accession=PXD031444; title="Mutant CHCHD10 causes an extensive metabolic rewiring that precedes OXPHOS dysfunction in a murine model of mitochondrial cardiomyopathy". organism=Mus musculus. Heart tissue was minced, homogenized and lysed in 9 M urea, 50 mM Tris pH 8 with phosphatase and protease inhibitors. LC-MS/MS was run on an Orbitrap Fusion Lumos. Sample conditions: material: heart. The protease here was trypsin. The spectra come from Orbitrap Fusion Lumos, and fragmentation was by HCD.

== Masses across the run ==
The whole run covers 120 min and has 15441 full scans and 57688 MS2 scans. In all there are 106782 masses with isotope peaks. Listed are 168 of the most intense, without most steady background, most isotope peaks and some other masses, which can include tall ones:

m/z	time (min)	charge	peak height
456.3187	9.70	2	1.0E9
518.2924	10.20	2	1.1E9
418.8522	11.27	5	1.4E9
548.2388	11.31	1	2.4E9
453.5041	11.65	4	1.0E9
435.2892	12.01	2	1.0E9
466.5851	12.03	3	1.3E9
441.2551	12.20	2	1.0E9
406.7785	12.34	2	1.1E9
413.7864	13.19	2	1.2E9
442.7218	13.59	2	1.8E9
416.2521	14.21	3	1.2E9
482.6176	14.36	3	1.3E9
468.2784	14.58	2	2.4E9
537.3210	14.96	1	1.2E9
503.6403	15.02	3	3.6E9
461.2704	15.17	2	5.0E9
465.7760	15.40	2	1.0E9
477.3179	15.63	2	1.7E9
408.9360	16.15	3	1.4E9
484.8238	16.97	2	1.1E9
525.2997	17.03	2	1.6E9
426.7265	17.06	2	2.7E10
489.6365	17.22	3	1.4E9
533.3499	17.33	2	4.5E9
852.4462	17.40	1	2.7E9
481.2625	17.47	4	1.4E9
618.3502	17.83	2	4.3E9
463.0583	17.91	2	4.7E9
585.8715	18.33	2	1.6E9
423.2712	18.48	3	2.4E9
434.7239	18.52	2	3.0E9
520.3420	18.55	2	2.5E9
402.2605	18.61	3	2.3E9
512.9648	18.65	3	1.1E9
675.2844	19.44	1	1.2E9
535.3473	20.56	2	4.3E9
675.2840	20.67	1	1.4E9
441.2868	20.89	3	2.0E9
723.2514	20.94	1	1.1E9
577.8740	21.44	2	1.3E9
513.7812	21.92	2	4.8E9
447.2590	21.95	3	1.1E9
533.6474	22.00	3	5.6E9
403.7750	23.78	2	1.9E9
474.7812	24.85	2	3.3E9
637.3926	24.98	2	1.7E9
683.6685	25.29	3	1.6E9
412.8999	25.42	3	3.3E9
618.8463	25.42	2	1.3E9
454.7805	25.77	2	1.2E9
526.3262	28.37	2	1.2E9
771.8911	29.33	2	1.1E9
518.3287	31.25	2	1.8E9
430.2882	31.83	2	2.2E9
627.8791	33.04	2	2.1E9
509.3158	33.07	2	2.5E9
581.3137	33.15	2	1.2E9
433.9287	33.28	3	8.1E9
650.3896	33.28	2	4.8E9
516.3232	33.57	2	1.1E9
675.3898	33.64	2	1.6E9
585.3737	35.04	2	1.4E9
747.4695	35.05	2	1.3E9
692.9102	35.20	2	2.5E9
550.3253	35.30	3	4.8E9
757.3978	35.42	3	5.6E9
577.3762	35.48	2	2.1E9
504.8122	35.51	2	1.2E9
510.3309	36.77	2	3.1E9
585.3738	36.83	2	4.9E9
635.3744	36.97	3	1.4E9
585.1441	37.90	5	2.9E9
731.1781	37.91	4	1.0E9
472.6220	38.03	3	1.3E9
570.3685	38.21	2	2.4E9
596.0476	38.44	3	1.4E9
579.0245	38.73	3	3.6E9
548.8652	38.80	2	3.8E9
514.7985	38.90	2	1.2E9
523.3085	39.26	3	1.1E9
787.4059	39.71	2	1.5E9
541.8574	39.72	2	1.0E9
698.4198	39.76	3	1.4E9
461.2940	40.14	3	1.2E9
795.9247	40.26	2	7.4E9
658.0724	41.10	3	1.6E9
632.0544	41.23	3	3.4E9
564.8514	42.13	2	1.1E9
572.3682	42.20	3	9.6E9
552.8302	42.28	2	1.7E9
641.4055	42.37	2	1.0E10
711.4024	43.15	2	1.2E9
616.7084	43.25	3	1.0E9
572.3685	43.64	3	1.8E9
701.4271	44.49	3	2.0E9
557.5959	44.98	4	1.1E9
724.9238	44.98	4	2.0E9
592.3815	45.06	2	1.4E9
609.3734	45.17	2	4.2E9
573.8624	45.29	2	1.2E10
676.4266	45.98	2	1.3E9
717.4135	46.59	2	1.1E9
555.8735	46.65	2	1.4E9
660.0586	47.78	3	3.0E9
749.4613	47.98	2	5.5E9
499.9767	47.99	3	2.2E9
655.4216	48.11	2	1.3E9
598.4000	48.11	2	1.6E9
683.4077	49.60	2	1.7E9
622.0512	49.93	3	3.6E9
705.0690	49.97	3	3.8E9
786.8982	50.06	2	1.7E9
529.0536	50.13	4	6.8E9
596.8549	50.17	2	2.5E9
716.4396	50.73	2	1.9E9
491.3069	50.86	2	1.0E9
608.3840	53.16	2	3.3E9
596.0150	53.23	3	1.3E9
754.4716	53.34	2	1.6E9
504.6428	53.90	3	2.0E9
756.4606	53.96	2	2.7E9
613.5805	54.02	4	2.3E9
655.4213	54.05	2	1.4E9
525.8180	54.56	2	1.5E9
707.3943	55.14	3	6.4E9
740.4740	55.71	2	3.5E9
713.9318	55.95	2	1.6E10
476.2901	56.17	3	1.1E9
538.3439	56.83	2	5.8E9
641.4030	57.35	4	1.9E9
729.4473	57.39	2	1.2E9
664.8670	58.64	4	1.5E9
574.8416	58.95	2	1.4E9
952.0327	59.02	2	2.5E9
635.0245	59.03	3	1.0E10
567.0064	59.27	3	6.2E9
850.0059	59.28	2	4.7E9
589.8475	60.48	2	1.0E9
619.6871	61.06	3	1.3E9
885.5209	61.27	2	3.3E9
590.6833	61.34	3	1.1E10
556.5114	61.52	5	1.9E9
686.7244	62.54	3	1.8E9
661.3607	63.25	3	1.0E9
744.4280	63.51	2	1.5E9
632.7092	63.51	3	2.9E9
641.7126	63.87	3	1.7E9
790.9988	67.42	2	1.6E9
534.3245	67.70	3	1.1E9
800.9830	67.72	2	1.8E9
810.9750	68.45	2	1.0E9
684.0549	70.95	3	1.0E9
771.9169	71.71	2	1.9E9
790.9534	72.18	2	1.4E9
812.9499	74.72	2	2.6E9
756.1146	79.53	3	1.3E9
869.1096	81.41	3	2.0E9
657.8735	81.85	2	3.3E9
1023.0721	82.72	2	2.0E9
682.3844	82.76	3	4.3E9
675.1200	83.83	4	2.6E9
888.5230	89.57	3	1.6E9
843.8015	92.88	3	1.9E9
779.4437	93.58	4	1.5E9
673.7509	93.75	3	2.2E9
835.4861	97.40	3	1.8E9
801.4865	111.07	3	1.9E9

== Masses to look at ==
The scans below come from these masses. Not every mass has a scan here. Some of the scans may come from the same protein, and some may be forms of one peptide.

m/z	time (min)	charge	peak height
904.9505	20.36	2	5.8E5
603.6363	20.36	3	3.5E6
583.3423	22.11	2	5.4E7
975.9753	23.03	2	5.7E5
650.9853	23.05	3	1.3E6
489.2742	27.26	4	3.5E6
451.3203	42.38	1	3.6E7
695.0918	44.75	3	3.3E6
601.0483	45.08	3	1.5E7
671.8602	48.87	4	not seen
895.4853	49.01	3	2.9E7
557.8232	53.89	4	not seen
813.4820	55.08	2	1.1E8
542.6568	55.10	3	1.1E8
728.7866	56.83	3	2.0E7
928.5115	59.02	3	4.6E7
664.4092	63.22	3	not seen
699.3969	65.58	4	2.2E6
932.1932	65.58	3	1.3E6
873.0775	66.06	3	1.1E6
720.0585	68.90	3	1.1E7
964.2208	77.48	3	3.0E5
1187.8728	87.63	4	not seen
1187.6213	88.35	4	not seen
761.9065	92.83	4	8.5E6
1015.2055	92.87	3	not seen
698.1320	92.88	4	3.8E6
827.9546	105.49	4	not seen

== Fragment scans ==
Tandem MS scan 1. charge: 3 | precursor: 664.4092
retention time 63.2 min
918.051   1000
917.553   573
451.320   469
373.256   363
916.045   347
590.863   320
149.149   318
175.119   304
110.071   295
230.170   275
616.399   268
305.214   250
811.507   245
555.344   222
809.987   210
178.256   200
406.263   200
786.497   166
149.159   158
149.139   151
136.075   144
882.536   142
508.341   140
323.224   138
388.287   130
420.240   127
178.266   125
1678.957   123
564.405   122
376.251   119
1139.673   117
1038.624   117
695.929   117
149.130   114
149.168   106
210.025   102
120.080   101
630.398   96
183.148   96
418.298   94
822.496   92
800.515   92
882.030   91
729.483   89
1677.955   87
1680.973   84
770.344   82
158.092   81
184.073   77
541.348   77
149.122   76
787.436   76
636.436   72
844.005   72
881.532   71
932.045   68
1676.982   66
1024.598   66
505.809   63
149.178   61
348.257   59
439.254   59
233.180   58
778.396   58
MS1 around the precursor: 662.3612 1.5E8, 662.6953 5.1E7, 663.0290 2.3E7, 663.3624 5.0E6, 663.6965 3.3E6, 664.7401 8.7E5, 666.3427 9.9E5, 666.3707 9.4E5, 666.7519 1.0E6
Peaks accounted for: {"175.119": "y1", "373.256": "y3", "811.507": "y7", "406.263": "y7++", "882.536": "y8", "1038.624": "y10", "1139.673": "y11", "786.497": "y12++", "420.240": "b1", "505.809": "b4++", "555.344": "b5++", "590.863": "b6++", "695.929": "b8++", "809.987": "b10++", "158.092": "y1-NH3", "439.254": "int(PIID)", "305.214": "intact tag"}
ID: (tmtpro)-N(deam)K(tmtpro)TGVAPIIDVVR (0.99)
From: Large ribosomal subunit protein uL15 (Rpl27a, P14115)

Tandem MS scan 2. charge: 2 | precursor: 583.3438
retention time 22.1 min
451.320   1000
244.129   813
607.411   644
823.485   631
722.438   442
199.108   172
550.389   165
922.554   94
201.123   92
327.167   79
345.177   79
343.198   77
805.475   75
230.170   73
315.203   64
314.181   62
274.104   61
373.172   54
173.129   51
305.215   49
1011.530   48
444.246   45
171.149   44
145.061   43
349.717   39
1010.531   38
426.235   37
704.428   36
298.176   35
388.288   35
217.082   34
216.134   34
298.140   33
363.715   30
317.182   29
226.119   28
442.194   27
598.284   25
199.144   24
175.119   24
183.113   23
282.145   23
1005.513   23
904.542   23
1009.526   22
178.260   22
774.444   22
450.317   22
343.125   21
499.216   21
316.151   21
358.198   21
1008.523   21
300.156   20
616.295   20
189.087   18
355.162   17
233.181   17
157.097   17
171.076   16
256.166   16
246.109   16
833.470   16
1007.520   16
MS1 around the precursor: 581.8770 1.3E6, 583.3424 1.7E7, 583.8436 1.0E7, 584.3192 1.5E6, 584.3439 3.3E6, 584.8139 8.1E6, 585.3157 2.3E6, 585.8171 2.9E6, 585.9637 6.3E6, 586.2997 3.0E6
Peaks accounted for: {"451.320": "y1", "550.389": "y2", "607.411": "y3", "722.438": "y4", "823.485": "y5", "922.554": "y6", "145.061": "b2", "244.129": "b3", "343.198": "b4", "444.246": "b5", "616.295": "b7", "704.428": "y4-H2O", "805.475": "y5-H2O", "904.542": "y6-H2O", "226.119": "b3-H2O", "426.235": "b5-H2O", "598.284": "b7-H2O", "216.134": "a3", "315.203": "a4", "157.097": "int(GV)", "171.149": "int(VV-CO)", "173.129": "int(VT-CO)", "183.113": "int(VT-H2O)", "189.087": "int(TD-CO)", "199.144": "int(VV)", "201.123": "int(VT)", "217.082": "int(TD)", "256.166": "int(GVV)", "274.104": "int(TDG)", "298.140": "int(VTD-H2O)", "316.151": "int(VTD)", "373.172": "int(VTDG)", "305.215": "intact tag"}
ID: SGVVTDGVK(tmtpro) (0.99)
From: Electron transfer flavoprotein subunit beta (Etfb, Q9DCW4)

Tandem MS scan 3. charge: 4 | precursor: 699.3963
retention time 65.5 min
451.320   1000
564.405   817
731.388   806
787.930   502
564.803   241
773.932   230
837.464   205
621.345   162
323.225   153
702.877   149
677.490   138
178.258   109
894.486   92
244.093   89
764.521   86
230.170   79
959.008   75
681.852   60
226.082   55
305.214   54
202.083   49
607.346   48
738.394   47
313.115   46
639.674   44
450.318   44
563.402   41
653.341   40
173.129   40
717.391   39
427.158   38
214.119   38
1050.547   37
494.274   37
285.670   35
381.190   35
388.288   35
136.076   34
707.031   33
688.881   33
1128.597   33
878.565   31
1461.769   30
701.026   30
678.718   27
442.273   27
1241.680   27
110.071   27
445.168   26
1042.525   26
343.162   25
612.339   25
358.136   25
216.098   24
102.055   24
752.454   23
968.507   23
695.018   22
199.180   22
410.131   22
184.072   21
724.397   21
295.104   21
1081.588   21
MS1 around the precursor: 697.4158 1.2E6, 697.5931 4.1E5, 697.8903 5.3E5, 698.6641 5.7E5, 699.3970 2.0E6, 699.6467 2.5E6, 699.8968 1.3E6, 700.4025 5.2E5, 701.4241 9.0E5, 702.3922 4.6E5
Peaks accounted for: {"451.320": "y1", "564.405": "y2", "677.490": "y3", "764.521": "y4", "878.565": "y5", "1128.597": "b9", "564.803": "b9++", "1241.680": "b10", "621.345": "b10++", "702.877": "b11++", "1461.769": "b12", "731.388": "b12++", "787.930": "b13++", "837.464": "b14++", "894.486": "b15++", "959.008": "b16++", "612.339": "b10-H2O++", "1050.547": "b18-H2O++", "184.072": "int(NS-H2O)", "202.083": "int(NS)", "214.119": "int(VN)", "216.098": "int(TGG)", "226.082": "int(NE-H2O)", "244.093": "int(NE)", "343.162": "int(VNE)", "358.136": "int(NEN)", "445.168": "int(NENS)", "102.055": "imm E", "110.071": "imm H", "136.076": "imm Y", "305.214": "intact tag"}
ID: (tmtpro)-VGSHITGGDIYGIVNENSLIK(tmtpro) (0.99)
From: V-type proton ATPase catalytic subunit A (Atp6v1a, P50516)

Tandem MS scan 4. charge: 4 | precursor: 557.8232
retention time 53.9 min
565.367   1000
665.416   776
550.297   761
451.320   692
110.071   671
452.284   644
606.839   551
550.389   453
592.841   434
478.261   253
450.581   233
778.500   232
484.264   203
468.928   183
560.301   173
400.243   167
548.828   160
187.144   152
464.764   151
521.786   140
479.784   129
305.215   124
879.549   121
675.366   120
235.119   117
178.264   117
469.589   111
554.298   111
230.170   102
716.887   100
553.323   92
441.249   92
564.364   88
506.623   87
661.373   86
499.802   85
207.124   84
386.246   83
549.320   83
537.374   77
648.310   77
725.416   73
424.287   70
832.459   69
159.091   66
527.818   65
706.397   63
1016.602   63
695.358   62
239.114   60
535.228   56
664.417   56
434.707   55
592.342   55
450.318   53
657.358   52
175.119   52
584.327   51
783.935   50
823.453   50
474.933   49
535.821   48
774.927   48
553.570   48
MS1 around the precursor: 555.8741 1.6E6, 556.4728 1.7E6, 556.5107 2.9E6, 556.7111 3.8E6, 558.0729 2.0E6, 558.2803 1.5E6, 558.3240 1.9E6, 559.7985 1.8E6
Peaks accounted for: {"451.320": "y1", "550.389": "y2", "665.416": "y3", "778.500": "y4", "879.549": "y5", "1016.602": "y6", "783.935": "y11++", "832.459": "y12++", "452.284": "b1", "565.367": "b2", "400.243": "b4++", "464.764": "b5++", "521.786": "b6++", "550.297": "b7++", "606.839": "b8++", "675.366": "b9++", "450.581": "b9+++", "484.264": "b10+++", "560.301": "b12+++", "499.802": "y6-H2O++", "706.397": "y10-H2O++", "774.927": "y11-H2O++", "823.453": "y12-H2O++", "716.887": "b10-H2O++", "424.287": "a1", "537.374": "a2", "553.323": "precursor-H2O++++", "553.570": "precursor-NH3++++", "207.124": "int(PH-CO)", "235.119": "int(PH)", "239.114": "int(HT)", "535.228": "int(PHENG)", "648.310": "int(PHENGI)", "110.071": "imm H", "305.215": "intact tag"}
ID: (tmtpro)-FIPHENGIHTIDVK(tmtpro) (0.99)
From: Filamin-B (Flnb, Q80X90)

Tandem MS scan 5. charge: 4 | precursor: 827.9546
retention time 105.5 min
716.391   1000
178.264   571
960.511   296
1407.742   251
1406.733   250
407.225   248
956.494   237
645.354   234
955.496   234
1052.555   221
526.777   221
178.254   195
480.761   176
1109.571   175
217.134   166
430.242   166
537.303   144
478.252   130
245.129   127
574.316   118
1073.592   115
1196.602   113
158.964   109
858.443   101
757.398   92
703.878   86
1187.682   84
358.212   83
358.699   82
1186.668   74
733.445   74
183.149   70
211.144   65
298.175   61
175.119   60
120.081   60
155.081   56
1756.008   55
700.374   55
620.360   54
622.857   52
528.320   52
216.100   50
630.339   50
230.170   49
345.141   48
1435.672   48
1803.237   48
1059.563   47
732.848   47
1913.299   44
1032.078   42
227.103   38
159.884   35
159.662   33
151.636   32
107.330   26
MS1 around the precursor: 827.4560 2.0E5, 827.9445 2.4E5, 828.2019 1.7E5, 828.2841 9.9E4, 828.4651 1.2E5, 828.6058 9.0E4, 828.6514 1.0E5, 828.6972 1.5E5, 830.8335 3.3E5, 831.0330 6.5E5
Peaks accounted for: {"175.119": "y1", "430.242": "y4", "700.374": "y7", "757.398": "y8", "858.443": "y9", "955.496": "y10", "478.252": "y10++", "1052.555": "y11", "526.777": "y11++", "1109.571": "y12", "1196.602": "y13", "1406.733": "y15", "703.878": "y15++", "574.316": "b3", "645.354": "b4", "716.391": "b5", "960.511": "b7", "1073.592": "b8", "155.081": "int(GP)", "183.149": "int(LP-CO)", "211.144": "int(LP)", "216.100": "int(TN)", "217.134": "int(PF-CO)", "245.129": "int(PF)", "298.175": "int(PLS)", "345.141": "int(TNE)", "358.212": "int(PFL)", "528.320": "int(PFLLG)", "120.081": "imm F", "956.494": "y10 isotope", "1407.742": "y15 isotope"}
ID: (tmtpro)-GPDAAPFLLGLSTNELPLSGPPTGAAQPSAR as its M+2 isotope (0.85)
From: Iron-sulfur cluster assembly factor IBA57, mitochondrial (Iba57, Q8CAK1)

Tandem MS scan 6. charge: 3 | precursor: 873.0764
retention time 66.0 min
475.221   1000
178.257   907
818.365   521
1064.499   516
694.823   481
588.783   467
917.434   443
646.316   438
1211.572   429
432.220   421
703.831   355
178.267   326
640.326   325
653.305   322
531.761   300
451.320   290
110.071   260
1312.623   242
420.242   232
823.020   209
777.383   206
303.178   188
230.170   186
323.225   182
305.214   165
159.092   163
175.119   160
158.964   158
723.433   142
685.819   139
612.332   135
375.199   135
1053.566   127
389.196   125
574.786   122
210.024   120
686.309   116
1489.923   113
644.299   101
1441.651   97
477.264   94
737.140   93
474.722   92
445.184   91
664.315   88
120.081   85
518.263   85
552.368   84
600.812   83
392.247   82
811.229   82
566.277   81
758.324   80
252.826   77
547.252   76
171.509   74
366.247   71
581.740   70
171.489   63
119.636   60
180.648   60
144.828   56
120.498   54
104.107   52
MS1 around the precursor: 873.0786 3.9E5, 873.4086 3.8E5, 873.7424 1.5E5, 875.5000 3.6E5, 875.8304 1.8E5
Peaks accounted for: {"175.119": "y1", "303.178": "y3", "432.220": "y4", "547.252": "y5", "646.316": "y6", "818.365": "y8", "917.434": "y9", "1064.499": "y10", "1211.572": "y11", "1312.623": "y12", "1441.651": "y13", "420.242": "b1", "477.264": "b2", "640.326": "b3", "777.383": "b4", "389.196": "b4++", "475.221": "b6++", "531.761": "b7++", "588.783": "b8++", "653.305": "b9++", "703.831": "b10++", "644.299": "b9-H2O++", "694.823": "b10-H2O++", "392.247": "a1", "612.332": "a3", "110.071": "imm H", "120.081": "imm F", "305.214": "intact tag"}
ID: (tmtpro)-N(deam)GYHGDLNETFFVGDVDEGAR (0.99)
From: Methionine aminopeptidase 1 (Metap1, Q8BP48)

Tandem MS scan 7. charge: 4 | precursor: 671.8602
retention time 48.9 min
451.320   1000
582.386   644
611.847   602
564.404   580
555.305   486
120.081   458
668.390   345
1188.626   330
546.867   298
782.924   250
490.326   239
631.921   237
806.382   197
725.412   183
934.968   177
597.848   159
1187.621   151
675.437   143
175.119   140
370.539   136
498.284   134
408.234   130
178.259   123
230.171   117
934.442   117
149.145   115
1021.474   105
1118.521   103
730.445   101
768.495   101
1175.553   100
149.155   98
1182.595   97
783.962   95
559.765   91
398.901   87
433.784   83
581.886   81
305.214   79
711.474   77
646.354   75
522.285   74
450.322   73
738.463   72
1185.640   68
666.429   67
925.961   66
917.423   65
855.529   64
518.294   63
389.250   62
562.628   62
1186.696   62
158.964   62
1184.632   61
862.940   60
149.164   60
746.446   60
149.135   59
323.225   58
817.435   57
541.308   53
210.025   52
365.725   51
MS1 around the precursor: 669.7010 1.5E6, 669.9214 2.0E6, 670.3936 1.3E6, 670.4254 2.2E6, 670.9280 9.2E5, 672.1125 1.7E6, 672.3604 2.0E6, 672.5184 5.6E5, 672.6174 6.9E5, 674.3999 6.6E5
Peaks accounted for: {"175.119": "y1", "389.250": "y3", "518.294": "y4", "646.354": "y5", "806.382": "y6", "934.442": "y7", "1021.474": "y8", "1118.521": "y9", "559.765": "y9++", "1175.553": "y10", "433.784": "b2++", "490.326": "b3++", "546.867": "b4++", "582.386": "b5++", "631.921": "b6++", "675.437": "b7++", "783.962": "b9++", "917.423": "y7-NH3", "666.429": "b7-H2O++", "746.446": "b8-H2O++", "305.214": "intact tag"}
ID: (tmtpro)-K(tmtpro)EIIAVSC(cam)GPSQC(cam)QETIR (0.90)
From: Electron transfer flavoprotein subunit beta (Etfb, Q9DCW4)

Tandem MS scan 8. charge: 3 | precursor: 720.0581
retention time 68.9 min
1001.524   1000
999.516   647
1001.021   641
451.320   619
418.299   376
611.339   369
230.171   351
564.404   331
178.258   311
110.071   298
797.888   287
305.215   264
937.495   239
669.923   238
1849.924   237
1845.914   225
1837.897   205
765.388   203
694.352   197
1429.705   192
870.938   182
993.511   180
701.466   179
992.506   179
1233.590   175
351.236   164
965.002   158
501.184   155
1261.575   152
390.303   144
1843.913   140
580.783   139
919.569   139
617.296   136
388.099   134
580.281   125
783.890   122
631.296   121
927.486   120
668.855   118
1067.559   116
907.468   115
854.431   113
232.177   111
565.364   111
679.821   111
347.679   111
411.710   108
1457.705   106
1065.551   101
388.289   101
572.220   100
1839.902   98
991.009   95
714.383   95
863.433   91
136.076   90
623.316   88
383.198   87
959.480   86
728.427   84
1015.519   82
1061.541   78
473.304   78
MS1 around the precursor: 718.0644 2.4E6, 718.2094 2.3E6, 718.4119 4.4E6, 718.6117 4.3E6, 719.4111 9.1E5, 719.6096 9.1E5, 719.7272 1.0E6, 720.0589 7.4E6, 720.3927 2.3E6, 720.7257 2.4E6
Peaks accounted for: {"451.320": "y1", "564.404": "y2", "701.466": "y3", "351.236": "y3++", "870.938": "y12++", "418.299": "b1", "1457.705": "b10", "797.888": "b11++", "854.431": "b12++", "390.303": "a1", "1429.705": "a10", "714.383": "precursor-NH3+++", "110.071": "imm H", "305.215": "intact tag"}
ID: (tmtpro)-LLEMDGHNQDHLK(tmtpro) (0.45)
From: Kinase suppressor of Ras 1 (Ksr1, Q61097), if the peptide is right

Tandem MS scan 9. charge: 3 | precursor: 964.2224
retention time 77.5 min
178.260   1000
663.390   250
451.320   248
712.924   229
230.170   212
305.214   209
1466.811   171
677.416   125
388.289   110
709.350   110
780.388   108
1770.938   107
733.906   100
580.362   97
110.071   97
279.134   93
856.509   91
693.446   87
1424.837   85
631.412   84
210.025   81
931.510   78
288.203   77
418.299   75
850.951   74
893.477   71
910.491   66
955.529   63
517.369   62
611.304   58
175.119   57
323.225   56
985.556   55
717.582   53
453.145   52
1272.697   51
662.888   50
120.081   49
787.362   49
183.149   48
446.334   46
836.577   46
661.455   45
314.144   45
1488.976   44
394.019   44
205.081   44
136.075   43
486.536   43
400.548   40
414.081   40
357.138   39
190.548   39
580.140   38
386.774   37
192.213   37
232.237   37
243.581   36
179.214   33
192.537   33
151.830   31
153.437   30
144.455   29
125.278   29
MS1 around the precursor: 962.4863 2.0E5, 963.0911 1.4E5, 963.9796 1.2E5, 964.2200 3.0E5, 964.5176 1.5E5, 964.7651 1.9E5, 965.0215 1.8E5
Peaks accounted for: {"451.320": "y1", "580.362": "y2", "693.446": "y3", "856.509": "y4", "985.556": "y5", "1272.697": "y8", "1466.811": "y10", "733.906": "y10++", "709.350": "b4", "780.388": "b5", "893.477": "b6", "663.390": "b7++", "1424.837": "b8", "712.924": "b8++", "611.304": "int(PPSTVE)", "136.075": "imm Y", "305.214": "intact tag"}
ID: (tmtpro)-GMSEALK(tmtpro)VPPSTVEYLEK(tmtpro) (0.99)
From: Mth938 domain-containing protein (Aamdc, Q8R0P4)

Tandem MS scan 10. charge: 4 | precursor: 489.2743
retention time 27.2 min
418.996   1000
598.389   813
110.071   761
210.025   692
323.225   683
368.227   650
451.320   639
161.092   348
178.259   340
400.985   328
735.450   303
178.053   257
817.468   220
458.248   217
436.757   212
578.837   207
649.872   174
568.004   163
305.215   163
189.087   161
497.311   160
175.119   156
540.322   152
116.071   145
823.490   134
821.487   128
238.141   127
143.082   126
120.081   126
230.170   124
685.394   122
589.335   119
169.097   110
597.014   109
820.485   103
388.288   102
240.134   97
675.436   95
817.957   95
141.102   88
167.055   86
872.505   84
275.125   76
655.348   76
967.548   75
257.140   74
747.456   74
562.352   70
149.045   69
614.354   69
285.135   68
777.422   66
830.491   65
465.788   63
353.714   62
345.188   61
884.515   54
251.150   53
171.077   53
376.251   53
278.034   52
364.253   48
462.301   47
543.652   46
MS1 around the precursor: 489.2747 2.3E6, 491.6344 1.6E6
Peaks accounted for: {"451.320": "y1", "598.389": "y2", "735.450": "y3", "368.227": "y3++", "872.505": "y4", "436.757": "y4++", "110.071": "imm H", "120.081": "imm F", "305.215": "intact tag"}
ID: (tmtpro)-TSM(ox)ESLIHHFK(tmtpro) (0.90)
From: NADH dehydrogenase [ubiquinone] iron-sulfur protein 2, mitochondrial (Ndufs2, Q91WD5)

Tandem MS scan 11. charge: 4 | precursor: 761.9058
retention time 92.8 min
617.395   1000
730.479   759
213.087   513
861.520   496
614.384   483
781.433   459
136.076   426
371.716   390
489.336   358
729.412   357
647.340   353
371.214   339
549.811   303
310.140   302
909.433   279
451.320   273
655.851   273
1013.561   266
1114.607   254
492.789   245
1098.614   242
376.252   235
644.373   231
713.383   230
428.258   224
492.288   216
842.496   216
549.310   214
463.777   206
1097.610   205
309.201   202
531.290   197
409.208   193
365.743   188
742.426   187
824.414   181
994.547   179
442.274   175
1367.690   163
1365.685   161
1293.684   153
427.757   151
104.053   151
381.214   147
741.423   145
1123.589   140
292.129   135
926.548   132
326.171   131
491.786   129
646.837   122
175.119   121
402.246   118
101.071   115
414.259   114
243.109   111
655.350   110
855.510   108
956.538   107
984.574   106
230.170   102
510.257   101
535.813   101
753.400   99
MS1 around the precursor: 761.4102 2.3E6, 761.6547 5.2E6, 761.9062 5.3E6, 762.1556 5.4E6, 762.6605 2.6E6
Peaks accounted for: {"175.119": "y1", "402.246": "y3", "531.290": "y4", "644.373": "y5", "781.433": "y6", "994.547": "y8", "1123.589": "y9", "1293.684": "y11", "376.252": "b1", "489.336": "b2", "617.395": "b3", "730.479": "b4", "861.520": "b5", "824.414": "y14-NH3++", "101.071": "imm Q", "104.053": "imm M", "136.076": "imm Y"}
ID: (tmtpro)-AIQIMYQNLQQDGLENVHLEQVR as its M+1 isotope (0.85)
From: Carboxypeptidase Q (Cpq, Q9WVJ3)

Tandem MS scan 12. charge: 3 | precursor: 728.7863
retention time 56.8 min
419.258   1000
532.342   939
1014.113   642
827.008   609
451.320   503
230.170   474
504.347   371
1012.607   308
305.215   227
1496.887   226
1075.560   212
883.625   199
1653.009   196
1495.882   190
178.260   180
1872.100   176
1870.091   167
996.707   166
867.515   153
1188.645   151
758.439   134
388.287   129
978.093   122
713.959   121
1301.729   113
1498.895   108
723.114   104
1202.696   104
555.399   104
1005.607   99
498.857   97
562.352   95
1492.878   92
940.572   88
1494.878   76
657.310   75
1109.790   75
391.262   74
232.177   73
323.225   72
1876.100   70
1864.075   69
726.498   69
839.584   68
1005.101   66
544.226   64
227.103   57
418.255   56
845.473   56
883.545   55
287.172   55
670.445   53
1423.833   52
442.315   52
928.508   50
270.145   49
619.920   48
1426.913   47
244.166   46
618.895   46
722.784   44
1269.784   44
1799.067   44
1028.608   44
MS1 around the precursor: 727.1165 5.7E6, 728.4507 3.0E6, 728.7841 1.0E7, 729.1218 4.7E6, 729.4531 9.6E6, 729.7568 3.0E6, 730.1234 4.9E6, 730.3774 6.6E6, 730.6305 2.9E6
Peaks accounted for: {"451.320": "y1", "883.625": "y2", "442.315": "y2++", "996.707": "y3", "498.857": "y3++", "1109.790": "y4", "555.399": "y4++", "619.920": "y5++", "670.445": "y6++", "1426.913": "y7", "713.959": "y7++", "1653.009": "y9", "827.008": "y9++", "883.545": "y10++", "419.258": "b1", "532.342": "b2", "758.439": "b4", "845.473": "b5", "1075.560": "b7", "1188.645": "b8", "1301.729": "b9", "867.515": "b10++", "928.508": "b6-H2O", "391.262": "a1", "504.347": "a2", "722.784": "precursor-H2O+++", "723.114": "precursor-NH3+++", "227.103": "int(PE)", "544.226": "int(PESTE)", "657.310": "int(PESTEI)", "305.215": "intact tag"}
ID: (tmtpro)-NIPESTEILK(tmtpro)K(tmtpro) (0.99)
From: Proteasome assembly chaperone 1 (Psmg1, Q9JK23)

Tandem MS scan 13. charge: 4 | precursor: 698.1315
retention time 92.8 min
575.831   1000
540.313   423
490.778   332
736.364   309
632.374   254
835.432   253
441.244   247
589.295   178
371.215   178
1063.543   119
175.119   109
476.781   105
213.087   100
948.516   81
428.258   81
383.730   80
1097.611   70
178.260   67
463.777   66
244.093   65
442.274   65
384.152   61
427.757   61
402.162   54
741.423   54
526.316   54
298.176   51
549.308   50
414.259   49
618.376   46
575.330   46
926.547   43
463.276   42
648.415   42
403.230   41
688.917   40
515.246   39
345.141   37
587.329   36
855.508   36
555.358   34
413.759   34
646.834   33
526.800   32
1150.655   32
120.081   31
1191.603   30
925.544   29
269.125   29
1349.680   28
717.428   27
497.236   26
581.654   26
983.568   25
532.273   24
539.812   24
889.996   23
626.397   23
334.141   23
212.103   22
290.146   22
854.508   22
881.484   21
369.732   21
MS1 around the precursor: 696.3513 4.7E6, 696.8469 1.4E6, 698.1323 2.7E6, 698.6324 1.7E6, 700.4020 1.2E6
Peaks accounted for: {"175.119": "y1", "290.146": "y2", "403.230": "y3", "532.273": "y4", "589.295": "y5", "736.364": "y6", "835.432": "y7", "948.516": "y8", "1063.543": "y9", "1191.603": "y10", "646.834": "y11++", "1349.680": "y12", "515.246": "y4-NH3", "881.484": "b6-CH4SO", "1150.655": "b9-CH4SO", "334.141": "int(FGE)", "345.141": "int(TQD)", "402.162": "int(GTQD)", "120.081": "imm F"}
ID: (tmtpro)-GHM(ox)LADVVAIIGTQDIVFGEIDR (0.90)
From: NADH dehydrogenase [ubiquinone] iron-sulfur protein 2, mitochondrial (Ndufs2, Q91WD5)

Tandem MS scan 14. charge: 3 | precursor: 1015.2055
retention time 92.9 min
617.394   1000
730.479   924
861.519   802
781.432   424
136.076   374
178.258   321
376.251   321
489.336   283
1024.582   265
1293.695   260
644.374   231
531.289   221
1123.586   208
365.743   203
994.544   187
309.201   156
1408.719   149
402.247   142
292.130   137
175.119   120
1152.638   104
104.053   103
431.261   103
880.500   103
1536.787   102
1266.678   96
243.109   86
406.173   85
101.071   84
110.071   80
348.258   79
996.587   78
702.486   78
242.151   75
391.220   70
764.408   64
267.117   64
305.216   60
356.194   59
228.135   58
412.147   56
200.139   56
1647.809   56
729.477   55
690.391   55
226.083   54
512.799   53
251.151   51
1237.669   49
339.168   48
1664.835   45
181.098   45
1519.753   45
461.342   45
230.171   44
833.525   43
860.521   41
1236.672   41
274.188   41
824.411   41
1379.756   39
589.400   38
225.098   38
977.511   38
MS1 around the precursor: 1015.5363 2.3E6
Peaks accounted for: {"175.119": "y1", "274.188": "y2", "402.247": "y3", "531.289": "y4", "644.374": "y5", "781.432": "y6", "391.220": "y6++", "880.500": "y7", "994.544": "y8", "1123.586": "y9", "1236.672": "y10", "1293.695": "y11", "1408.719": "y12", "1536.787": "y13", "1664.835": "y14", "376.251": "b1", "489.336": "b2", "617.394": "b3", "730.479": "b4", "861.519": "b5", "1024.582": "b6", "1152.638": "b7", "1266.678": "b8", "1379.756": "b9", "764.408": "y6-NH3", "977.511": "y8-NH3", "1519.753": "y13-NH3", "1647.809": "y14-NH3", "824.411": "y14-NH3++", "348.258": "a1", "461.342": "a2", "589.400": "a3", "702.486": "a4", "833.525": "a5", "996.587": "a6", "200.139": "int(NL-CO)", "228.135": "int(NL)", "242.151": "int(IQ)", "243.109": "int(QN)", "251.151": "int(HL)", "292.130": "int(YQ)", "356.194": "int(QNL)", "406.173": "int(YQN)", "101.071": "imm Q", "104.053": "imm M", "110.071": "imm H", "136.076": "imm Y", "305.216": "intact tag", "1237.669": "y10 isotope"}
ID: (tmtpro)-AIQIMYQNLQQDGLENVHLEQVR (0.99)
From: Carboxypeptidase Q (Cpq, Q9WVJ3)

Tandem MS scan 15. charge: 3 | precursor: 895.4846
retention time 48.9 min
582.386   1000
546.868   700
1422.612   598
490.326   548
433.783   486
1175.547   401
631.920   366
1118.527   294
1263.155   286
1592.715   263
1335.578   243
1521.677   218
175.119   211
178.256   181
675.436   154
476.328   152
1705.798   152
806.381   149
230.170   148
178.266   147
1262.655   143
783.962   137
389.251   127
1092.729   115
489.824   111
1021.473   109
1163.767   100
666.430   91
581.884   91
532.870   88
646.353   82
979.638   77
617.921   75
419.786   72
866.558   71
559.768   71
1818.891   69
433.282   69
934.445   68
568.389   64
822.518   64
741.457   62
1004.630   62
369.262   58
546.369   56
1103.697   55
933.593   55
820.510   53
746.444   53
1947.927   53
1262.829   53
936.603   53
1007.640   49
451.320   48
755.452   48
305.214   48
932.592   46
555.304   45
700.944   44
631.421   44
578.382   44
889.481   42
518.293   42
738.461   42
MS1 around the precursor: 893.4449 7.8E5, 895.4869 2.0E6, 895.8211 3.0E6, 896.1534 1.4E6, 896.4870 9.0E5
The same neutral mass as scan 7, at another charge and at about the same time. Recurring here: scan 7's y4, y5, y6, y7, y8, y9, y9++ and y10.
Peaks accounted for: {"175.119": "y1", "389.251": "y3", "518.293": "y4", "646.353": "y5", "806.381": "y6", "934.445": "y7", "1021.473": "y8", "1118.527": "y9", "559.768": "y9++", "1175.547": "y10", "1335.578": "y11", "1422.612": "y12", "1521.677": "y13", "1592.715": "y14", "1705.798": "y15", "1818.891": "y16", "1947.927": "y17", "369.262": "b1++", "866.558": "b2", "433.783": "b2++", "979.638": "b3", "490.326": "b3++", "1092.729": "b4", "546.868": "b4++", "1163.767": "b5", "582.386": "b5++", "1262.829": "b6", "631.920": "b6++", "675.436": "b7++", "755.452": "b8++", "783.962": "b9++", "666.430": "b7-H2O++", "746.444": "b8-H2O++", "889.481": "precursor-H2O+++", "305.214": "intact tag"}
ID: (tmtpro)-K(tmtpro)EIIAVSC(cam)GPSQC(cam)QETIR (0.99)
From: Electron transfer flavoprotein subunit beta (Etfb, Q9DCW4)

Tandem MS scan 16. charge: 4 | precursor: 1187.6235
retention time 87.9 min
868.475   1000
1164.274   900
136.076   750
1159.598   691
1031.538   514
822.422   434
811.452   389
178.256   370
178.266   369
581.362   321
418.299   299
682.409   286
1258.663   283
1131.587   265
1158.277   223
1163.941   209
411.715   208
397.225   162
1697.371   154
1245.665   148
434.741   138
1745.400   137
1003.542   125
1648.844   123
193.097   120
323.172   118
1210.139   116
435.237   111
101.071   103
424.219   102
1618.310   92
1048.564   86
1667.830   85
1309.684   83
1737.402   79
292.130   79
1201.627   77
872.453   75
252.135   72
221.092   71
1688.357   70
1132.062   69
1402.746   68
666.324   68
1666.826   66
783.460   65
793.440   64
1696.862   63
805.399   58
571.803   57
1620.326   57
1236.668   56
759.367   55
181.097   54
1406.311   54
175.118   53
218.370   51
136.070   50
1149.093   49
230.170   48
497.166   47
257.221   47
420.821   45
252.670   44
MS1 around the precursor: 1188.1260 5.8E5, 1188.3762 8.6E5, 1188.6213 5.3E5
Peaks accounted for: {"175.118": "y1", "435.237": "y3", "822.422": "y7", "411.715": "y7++", "1309.684": "y21++", "1131.587": "y29+++", "1745.400": "y30++", "1163.941": "y30+++", "418.299": "b1", "581.362": "b2", "682.409": "b3", "811.452": "b4", "868.475": "b5", "1031.538": "b6", "1159.598": "b7", "1258.663": "b8", "805.399": "y7-NH3", "1688.357": "y29-NH3++", "793.440": "b4-H2O", "783.460": "a4", "1003.542": "a6", "193.097": "int(GY-CO)", "221.092": "int(GY)", "252.135": "int(PPG)", "292.130": "int(YQ)", "323.172": "int(PPGA)", "424.219": "int(PPGAT)", "101.071": "imm Q", "136.076": "imm Y"}
ID: (tmtpro)-LYTEGYQVPPGATYTAIEAPK(tmtpro)GEFGVYLVSDGSSRPYR (0.90)
From: NADH dehydrogenase [ubiquinone] iron-sulfur protein 2, mitochondrial (Ndufs2, Q91WD5)

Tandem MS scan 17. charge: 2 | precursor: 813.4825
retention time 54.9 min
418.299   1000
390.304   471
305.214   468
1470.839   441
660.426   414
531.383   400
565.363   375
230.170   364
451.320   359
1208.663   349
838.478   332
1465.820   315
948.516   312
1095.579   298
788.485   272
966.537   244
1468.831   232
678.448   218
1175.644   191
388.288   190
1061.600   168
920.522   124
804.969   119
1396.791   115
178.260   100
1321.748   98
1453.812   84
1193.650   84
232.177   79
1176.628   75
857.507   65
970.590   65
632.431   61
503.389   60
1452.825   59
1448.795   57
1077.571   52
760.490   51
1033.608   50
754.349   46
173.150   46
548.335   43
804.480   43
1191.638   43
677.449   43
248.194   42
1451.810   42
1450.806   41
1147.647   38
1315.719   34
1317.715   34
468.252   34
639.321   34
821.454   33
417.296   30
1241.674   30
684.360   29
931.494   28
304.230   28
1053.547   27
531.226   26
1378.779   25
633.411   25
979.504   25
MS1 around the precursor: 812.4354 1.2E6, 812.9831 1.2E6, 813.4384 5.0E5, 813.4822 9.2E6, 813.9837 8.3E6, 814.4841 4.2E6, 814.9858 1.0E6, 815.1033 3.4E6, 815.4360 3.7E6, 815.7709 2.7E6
Peaks accounted for: {"451.320": "y1", "565.363": "y2", "678.448": "y3", "838.478": "y4", "966.537": "y5", "1095.579": "y6", "1208.663": "y7", "418.299": "b1", "531.383": "b2", "660.426": "b3", "788.485": "b4", "948.516": "b5", "1061.600": "b6", "1175.644": "b7", "548.335": "y2-NH3", "821.454": "y4-NH3", "1077.571": "y6-H2O", "1191.638": "y7-NH3", "931.494": "b5-NH3", "390.304": "a1", "503.389": "a2", "632.431": "a3", "760.490": "a4", "920.522": "a5", "1033.608": "a6", "1147.647": "a7", "804.480": "precursor-H2O++", "804.969": "precursor-NH3++", "531.226": "int(IEQC(cam))", "305.214": "intact tag"}
ID: (tmtpro)-IIEQC(cam)LNK(tmtpro) (0.99)
From: NADH dehydrogenase [ubiquinone] iron-sulfur protein 2, mitochondrial (Ndufs2, Q91WD5)

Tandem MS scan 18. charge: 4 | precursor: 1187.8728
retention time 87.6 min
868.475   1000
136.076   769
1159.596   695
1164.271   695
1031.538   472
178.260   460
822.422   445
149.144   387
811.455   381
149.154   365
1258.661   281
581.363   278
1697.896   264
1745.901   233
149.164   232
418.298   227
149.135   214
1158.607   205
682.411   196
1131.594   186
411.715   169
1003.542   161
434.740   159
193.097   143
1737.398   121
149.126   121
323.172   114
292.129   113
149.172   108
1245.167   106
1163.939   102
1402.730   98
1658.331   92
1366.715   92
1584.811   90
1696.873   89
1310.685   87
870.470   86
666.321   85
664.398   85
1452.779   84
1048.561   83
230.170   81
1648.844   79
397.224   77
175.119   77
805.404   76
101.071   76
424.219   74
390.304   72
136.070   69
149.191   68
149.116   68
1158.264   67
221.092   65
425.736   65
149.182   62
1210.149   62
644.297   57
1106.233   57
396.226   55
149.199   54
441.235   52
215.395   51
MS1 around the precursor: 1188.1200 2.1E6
Peaks accounted for: {"175.119": "y1", "822.422": "y7", "411.715": "y7++", "1245.167": "y20++", "1696.873": "y29++", "1131.594": "y29+++", "1163.939": "y30+++", "418.298": "b1", "581.363": "b2", "682.411": "b3", "811.455": "b4", "868.475": "b5", "1031.538": "b6", "1159.596": "b7", "1258.661": "b8", "1452.779": "b10", "805.404": "y7-NH3", "664.398": "b3-H2O", "390.304": "a1", "1003.542": "a6", "193.097": "int(GY-CO)", "221.092": "int(GY)", "292.129": "int(YQ)", "323.172": "int(PPGA)", "424.219": "int(PPGAT)", "101.071": "imm Q", "136.076": "imm Y", "1164.271": "y30+++ isotope"}
ID: (tmtpro)-LYTEGYQVPPGATYTAIEAPK(tmtpro)GEFGVYLVSDGSSRPYR as its M+1 isotope (0.90)
From: NADH dehydrogenase [ubiquinone] iron-sulfur protein 2, mitochondrial (Ndufs2, Q91WD5)

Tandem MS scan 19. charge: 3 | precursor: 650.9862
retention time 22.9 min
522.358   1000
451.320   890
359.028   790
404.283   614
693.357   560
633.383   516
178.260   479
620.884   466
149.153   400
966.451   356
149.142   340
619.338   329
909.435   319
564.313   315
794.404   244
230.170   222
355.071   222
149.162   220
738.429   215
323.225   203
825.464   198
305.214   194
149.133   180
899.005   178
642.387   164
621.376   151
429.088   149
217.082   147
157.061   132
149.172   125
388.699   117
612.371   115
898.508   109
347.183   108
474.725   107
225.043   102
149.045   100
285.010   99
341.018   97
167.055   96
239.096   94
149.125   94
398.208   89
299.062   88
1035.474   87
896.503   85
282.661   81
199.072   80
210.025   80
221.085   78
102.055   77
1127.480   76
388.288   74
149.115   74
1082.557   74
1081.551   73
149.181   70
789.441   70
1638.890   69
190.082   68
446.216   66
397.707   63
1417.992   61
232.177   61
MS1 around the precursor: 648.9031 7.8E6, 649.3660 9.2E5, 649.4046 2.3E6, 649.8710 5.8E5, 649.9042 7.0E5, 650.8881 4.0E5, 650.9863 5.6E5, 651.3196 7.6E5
Peaks accounted for: {"451.320": "y1", "522.358": "y2", "738.429": "y4", "825.464": "y5", "404.283": "b1", "564.313": "b2", "693.357": "b3", "794.404": "b4", "909.435": "b5", "966.451": "b6", "102.055": "imm E", "305.214": "intact tag"}
ID: (tmtpro)-VC(cam)ETDGC(cam)SSEAK(tmtpro) (0.99)
From: Methionine aminopeptidase 1 (Metap1, Q8BP48)

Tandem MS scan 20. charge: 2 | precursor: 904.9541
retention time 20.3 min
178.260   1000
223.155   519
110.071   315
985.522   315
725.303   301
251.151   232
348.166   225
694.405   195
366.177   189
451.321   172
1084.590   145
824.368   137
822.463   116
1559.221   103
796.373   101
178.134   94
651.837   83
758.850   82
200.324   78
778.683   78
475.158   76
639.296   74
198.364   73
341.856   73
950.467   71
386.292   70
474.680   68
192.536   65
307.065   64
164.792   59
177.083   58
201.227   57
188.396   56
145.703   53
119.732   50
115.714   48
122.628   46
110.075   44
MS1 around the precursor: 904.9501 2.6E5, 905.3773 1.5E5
Peaks accounted for: {"451.321": "y1", "694.405": "y3", "822.463": "y4", "985.522": "y5", "1084.590": "y6", "251.151": "b2", "366.177": "b3", "725.303": "b6", "824.368": "b7", "348.166": "b3-H2O", "223.155": "a2", "796.373": "a7", "475.158": "int(DC(cam)AQ)", "110.071": "imm H"}
ID: HIDC(cam)AQVYQNEK(tmtpro) (0.99)
From: Aldo-keto reductase family 1 member B1 (Akr1b1, P45376)

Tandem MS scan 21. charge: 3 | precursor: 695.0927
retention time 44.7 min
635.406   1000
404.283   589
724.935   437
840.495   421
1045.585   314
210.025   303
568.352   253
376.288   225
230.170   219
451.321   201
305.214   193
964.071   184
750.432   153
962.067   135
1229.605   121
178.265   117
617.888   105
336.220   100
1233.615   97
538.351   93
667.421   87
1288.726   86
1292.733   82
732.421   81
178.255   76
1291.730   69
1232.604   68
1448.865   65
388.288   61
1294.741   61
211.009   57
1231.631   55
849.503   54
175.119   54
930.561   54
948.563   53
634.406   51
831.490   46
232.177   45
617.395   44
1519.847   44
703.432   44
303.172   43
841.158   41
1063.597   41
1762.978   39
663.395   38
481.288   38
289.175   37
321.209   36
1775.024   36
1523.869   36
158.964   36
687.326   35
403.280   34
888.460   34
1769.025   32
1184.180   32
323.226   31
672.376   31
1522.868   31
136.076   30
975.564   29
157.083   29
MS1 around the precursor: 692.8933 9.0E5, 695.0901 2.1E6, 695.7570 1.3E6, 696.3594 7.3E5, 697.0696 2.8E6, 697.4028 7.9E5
Peaks accounted for: {"451.321": "y1", "538.351": "y2", "635.406": "y3", "750.432": "y4", "849.503": "y5", "948.563": "y6", "1063.597": "y7", "840.495": "y10++", "404.283": "b1", "568.352": "b5++", "617.888": "b6++", "667.421": "b7++", "1448.865": "b8", "724.935": "b8++", "617.395": "y3-H2O", "732.421": "y4-H2O", "831.490": "y5-H2O", "930.561": "y6-H2O", "1045.585": "y7-H2O", "376.288": "a1", "305.214": "intact tag"}
ID: (tmtpro)-VPSK(tmtpro)DVVDPSK(tmtpro) (0.99)
From: Filamin-B (Flnb, Q80X90)

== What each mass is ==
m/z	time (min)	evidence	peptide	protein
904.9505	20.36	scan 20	HIDC(cam)AQVYQNEK(tmtpro)	Akr1b1
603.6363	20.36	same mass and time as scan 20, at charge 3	HIDC(cam)AQVYQNEK(tmtpro)	Akr1b1
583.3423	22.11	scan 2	SGVVTDGVK(tmtpro)	Etfb
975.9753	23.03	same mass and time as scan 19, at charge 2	(tmtpro)-VC(cam)ETDGC(cam)SSEAK(tmtpro)	Metap1
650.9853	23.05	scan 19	(tmtpro)-VC(cam)ETDGC(cam)SSEAK(tmtpro)	Metap1
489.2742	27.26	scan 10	(tmtpro)-TSM(ox)ESLIHHFK(tmtpro)	Ndufs2
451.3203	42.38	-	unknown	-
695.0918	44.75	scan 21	(tmtpro)-VPSK(tmtpro)DVVDPSK(tmtpro)	Flnb
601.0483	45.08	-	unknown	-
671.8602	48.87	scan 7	(tmtpro)-K(tmtpro)EIIAVSC(cam)GPSQC(cam)QETIR	Etfb
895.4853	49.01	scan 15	(tmtpro)-K(tmtpro)EIIAVSC(cam)GPSQC(cam)QETIR	Etfb
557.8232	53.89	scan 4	(tmtpro)-FIPHENGIHTIDVK(tmtpro)	Flnb
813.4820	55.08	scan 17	(tmtpro)-IIEQC(cam)LNK(tmtpro)	Ndufs2
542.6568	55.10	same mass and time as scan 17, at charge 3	(tmtpro)-IIEQC(cam)LNK(tmtpro)	Ndufs2
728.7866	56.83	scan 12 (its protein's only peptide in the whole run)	(tmtpro)-NIPESTEILK(tmtpro)K(tmtpro)	Psmg1 (rests on one peptide)
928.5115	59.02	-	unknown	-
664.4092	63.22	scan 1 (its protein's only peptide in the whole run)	(tmtpro)-N(deam)K(tmtpro)TGVAPIIDVVR	Rpl27a (rests on one peptide)
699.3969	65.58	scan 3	(tmtpro)-VGSHITGGDIYGIVNENSLIK(tmtpro)	Atp6v1a
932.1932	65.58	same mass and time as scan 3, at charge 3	(tmtpro)-VGSHITGGDIYGIVNENSLIK(tmtpro)	Atp6v1a
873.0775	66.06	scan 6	(tmtpro)-N(deam)GYHGDLNETFFVGDVDEGAR	Metap1
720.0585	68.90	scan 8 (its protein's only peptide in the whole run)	(tmtpro)-LLEMDGHNQDHLK(tmtpro) (only a guess)	Ksr1, if the peptide is right (rests on one peptide)
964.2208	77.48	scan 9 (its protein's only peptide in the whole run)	(tmtpro)-GMSEALK(tmtpro)VPPSTVEYLEK(tmtpro)	Aamdc (rests on one peptide)
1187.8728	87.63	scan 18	(tmtpro)-LYTEGYQVPPGATYTAIEAPK(tmtpro)GEFGVYLVSDGSSRPYR as its M+1 isotope	Ndufs2
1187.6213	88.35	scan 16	(tmtpro)-LYTEGYQVPPGATYTAIEAPK(tmtpro)GEFGVYLVSDGSSRPYR	Ndufs2
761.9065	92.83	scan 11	(tmtpro)-AIQIMYQNLQQDGLENVHLEQVR as its M+1 isotope	Cpq
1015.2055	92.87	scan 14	(tmtpro)-AIQIMYQNLQQDGLENVHLEQVR	Cpq
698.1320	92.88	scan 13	(tmtpro)-GHM(ox)LADVVAIIGTQDIVFGEIDR	Ndufs2
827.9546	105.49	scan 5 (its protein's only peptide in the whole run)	(tmtpro)-GPDAAPFLLGLSTNELPLSGPPTGAAQPSAR as its M+2 isotope	Iba57 (rests on one peptide)

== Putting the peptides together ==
- Scans 2, 7 and 15: 2 peptides of Electron transfer flavoprotein subunit beta (Etfb, Q9DCW4). These scans cover residues 27-35 and 59-76 of its 255 residues.
- Scans 4 and 21: 2 peptides of Filamin-B (Flnb, Q80X90). These scans cover residues 1413-1423 and 2347-2360 of its 2602 residues.
- Scans 6 and 19: 2 peptides of Methionine aminopeptidase 1 (Metap1, Q8BP48). These scans cover residues 8-19 and 226-246 of its 386 residues.
- Scans 10, 13, 16, 17 and 18: 4 peptides of NADH dehydrogenase [ubiquinone] iron-sulfur protein 2, mitochondrial (Ndufs2, Q91WD5). These scans cover residues 343-350, 373-421 and 441-463 of its 463 residues.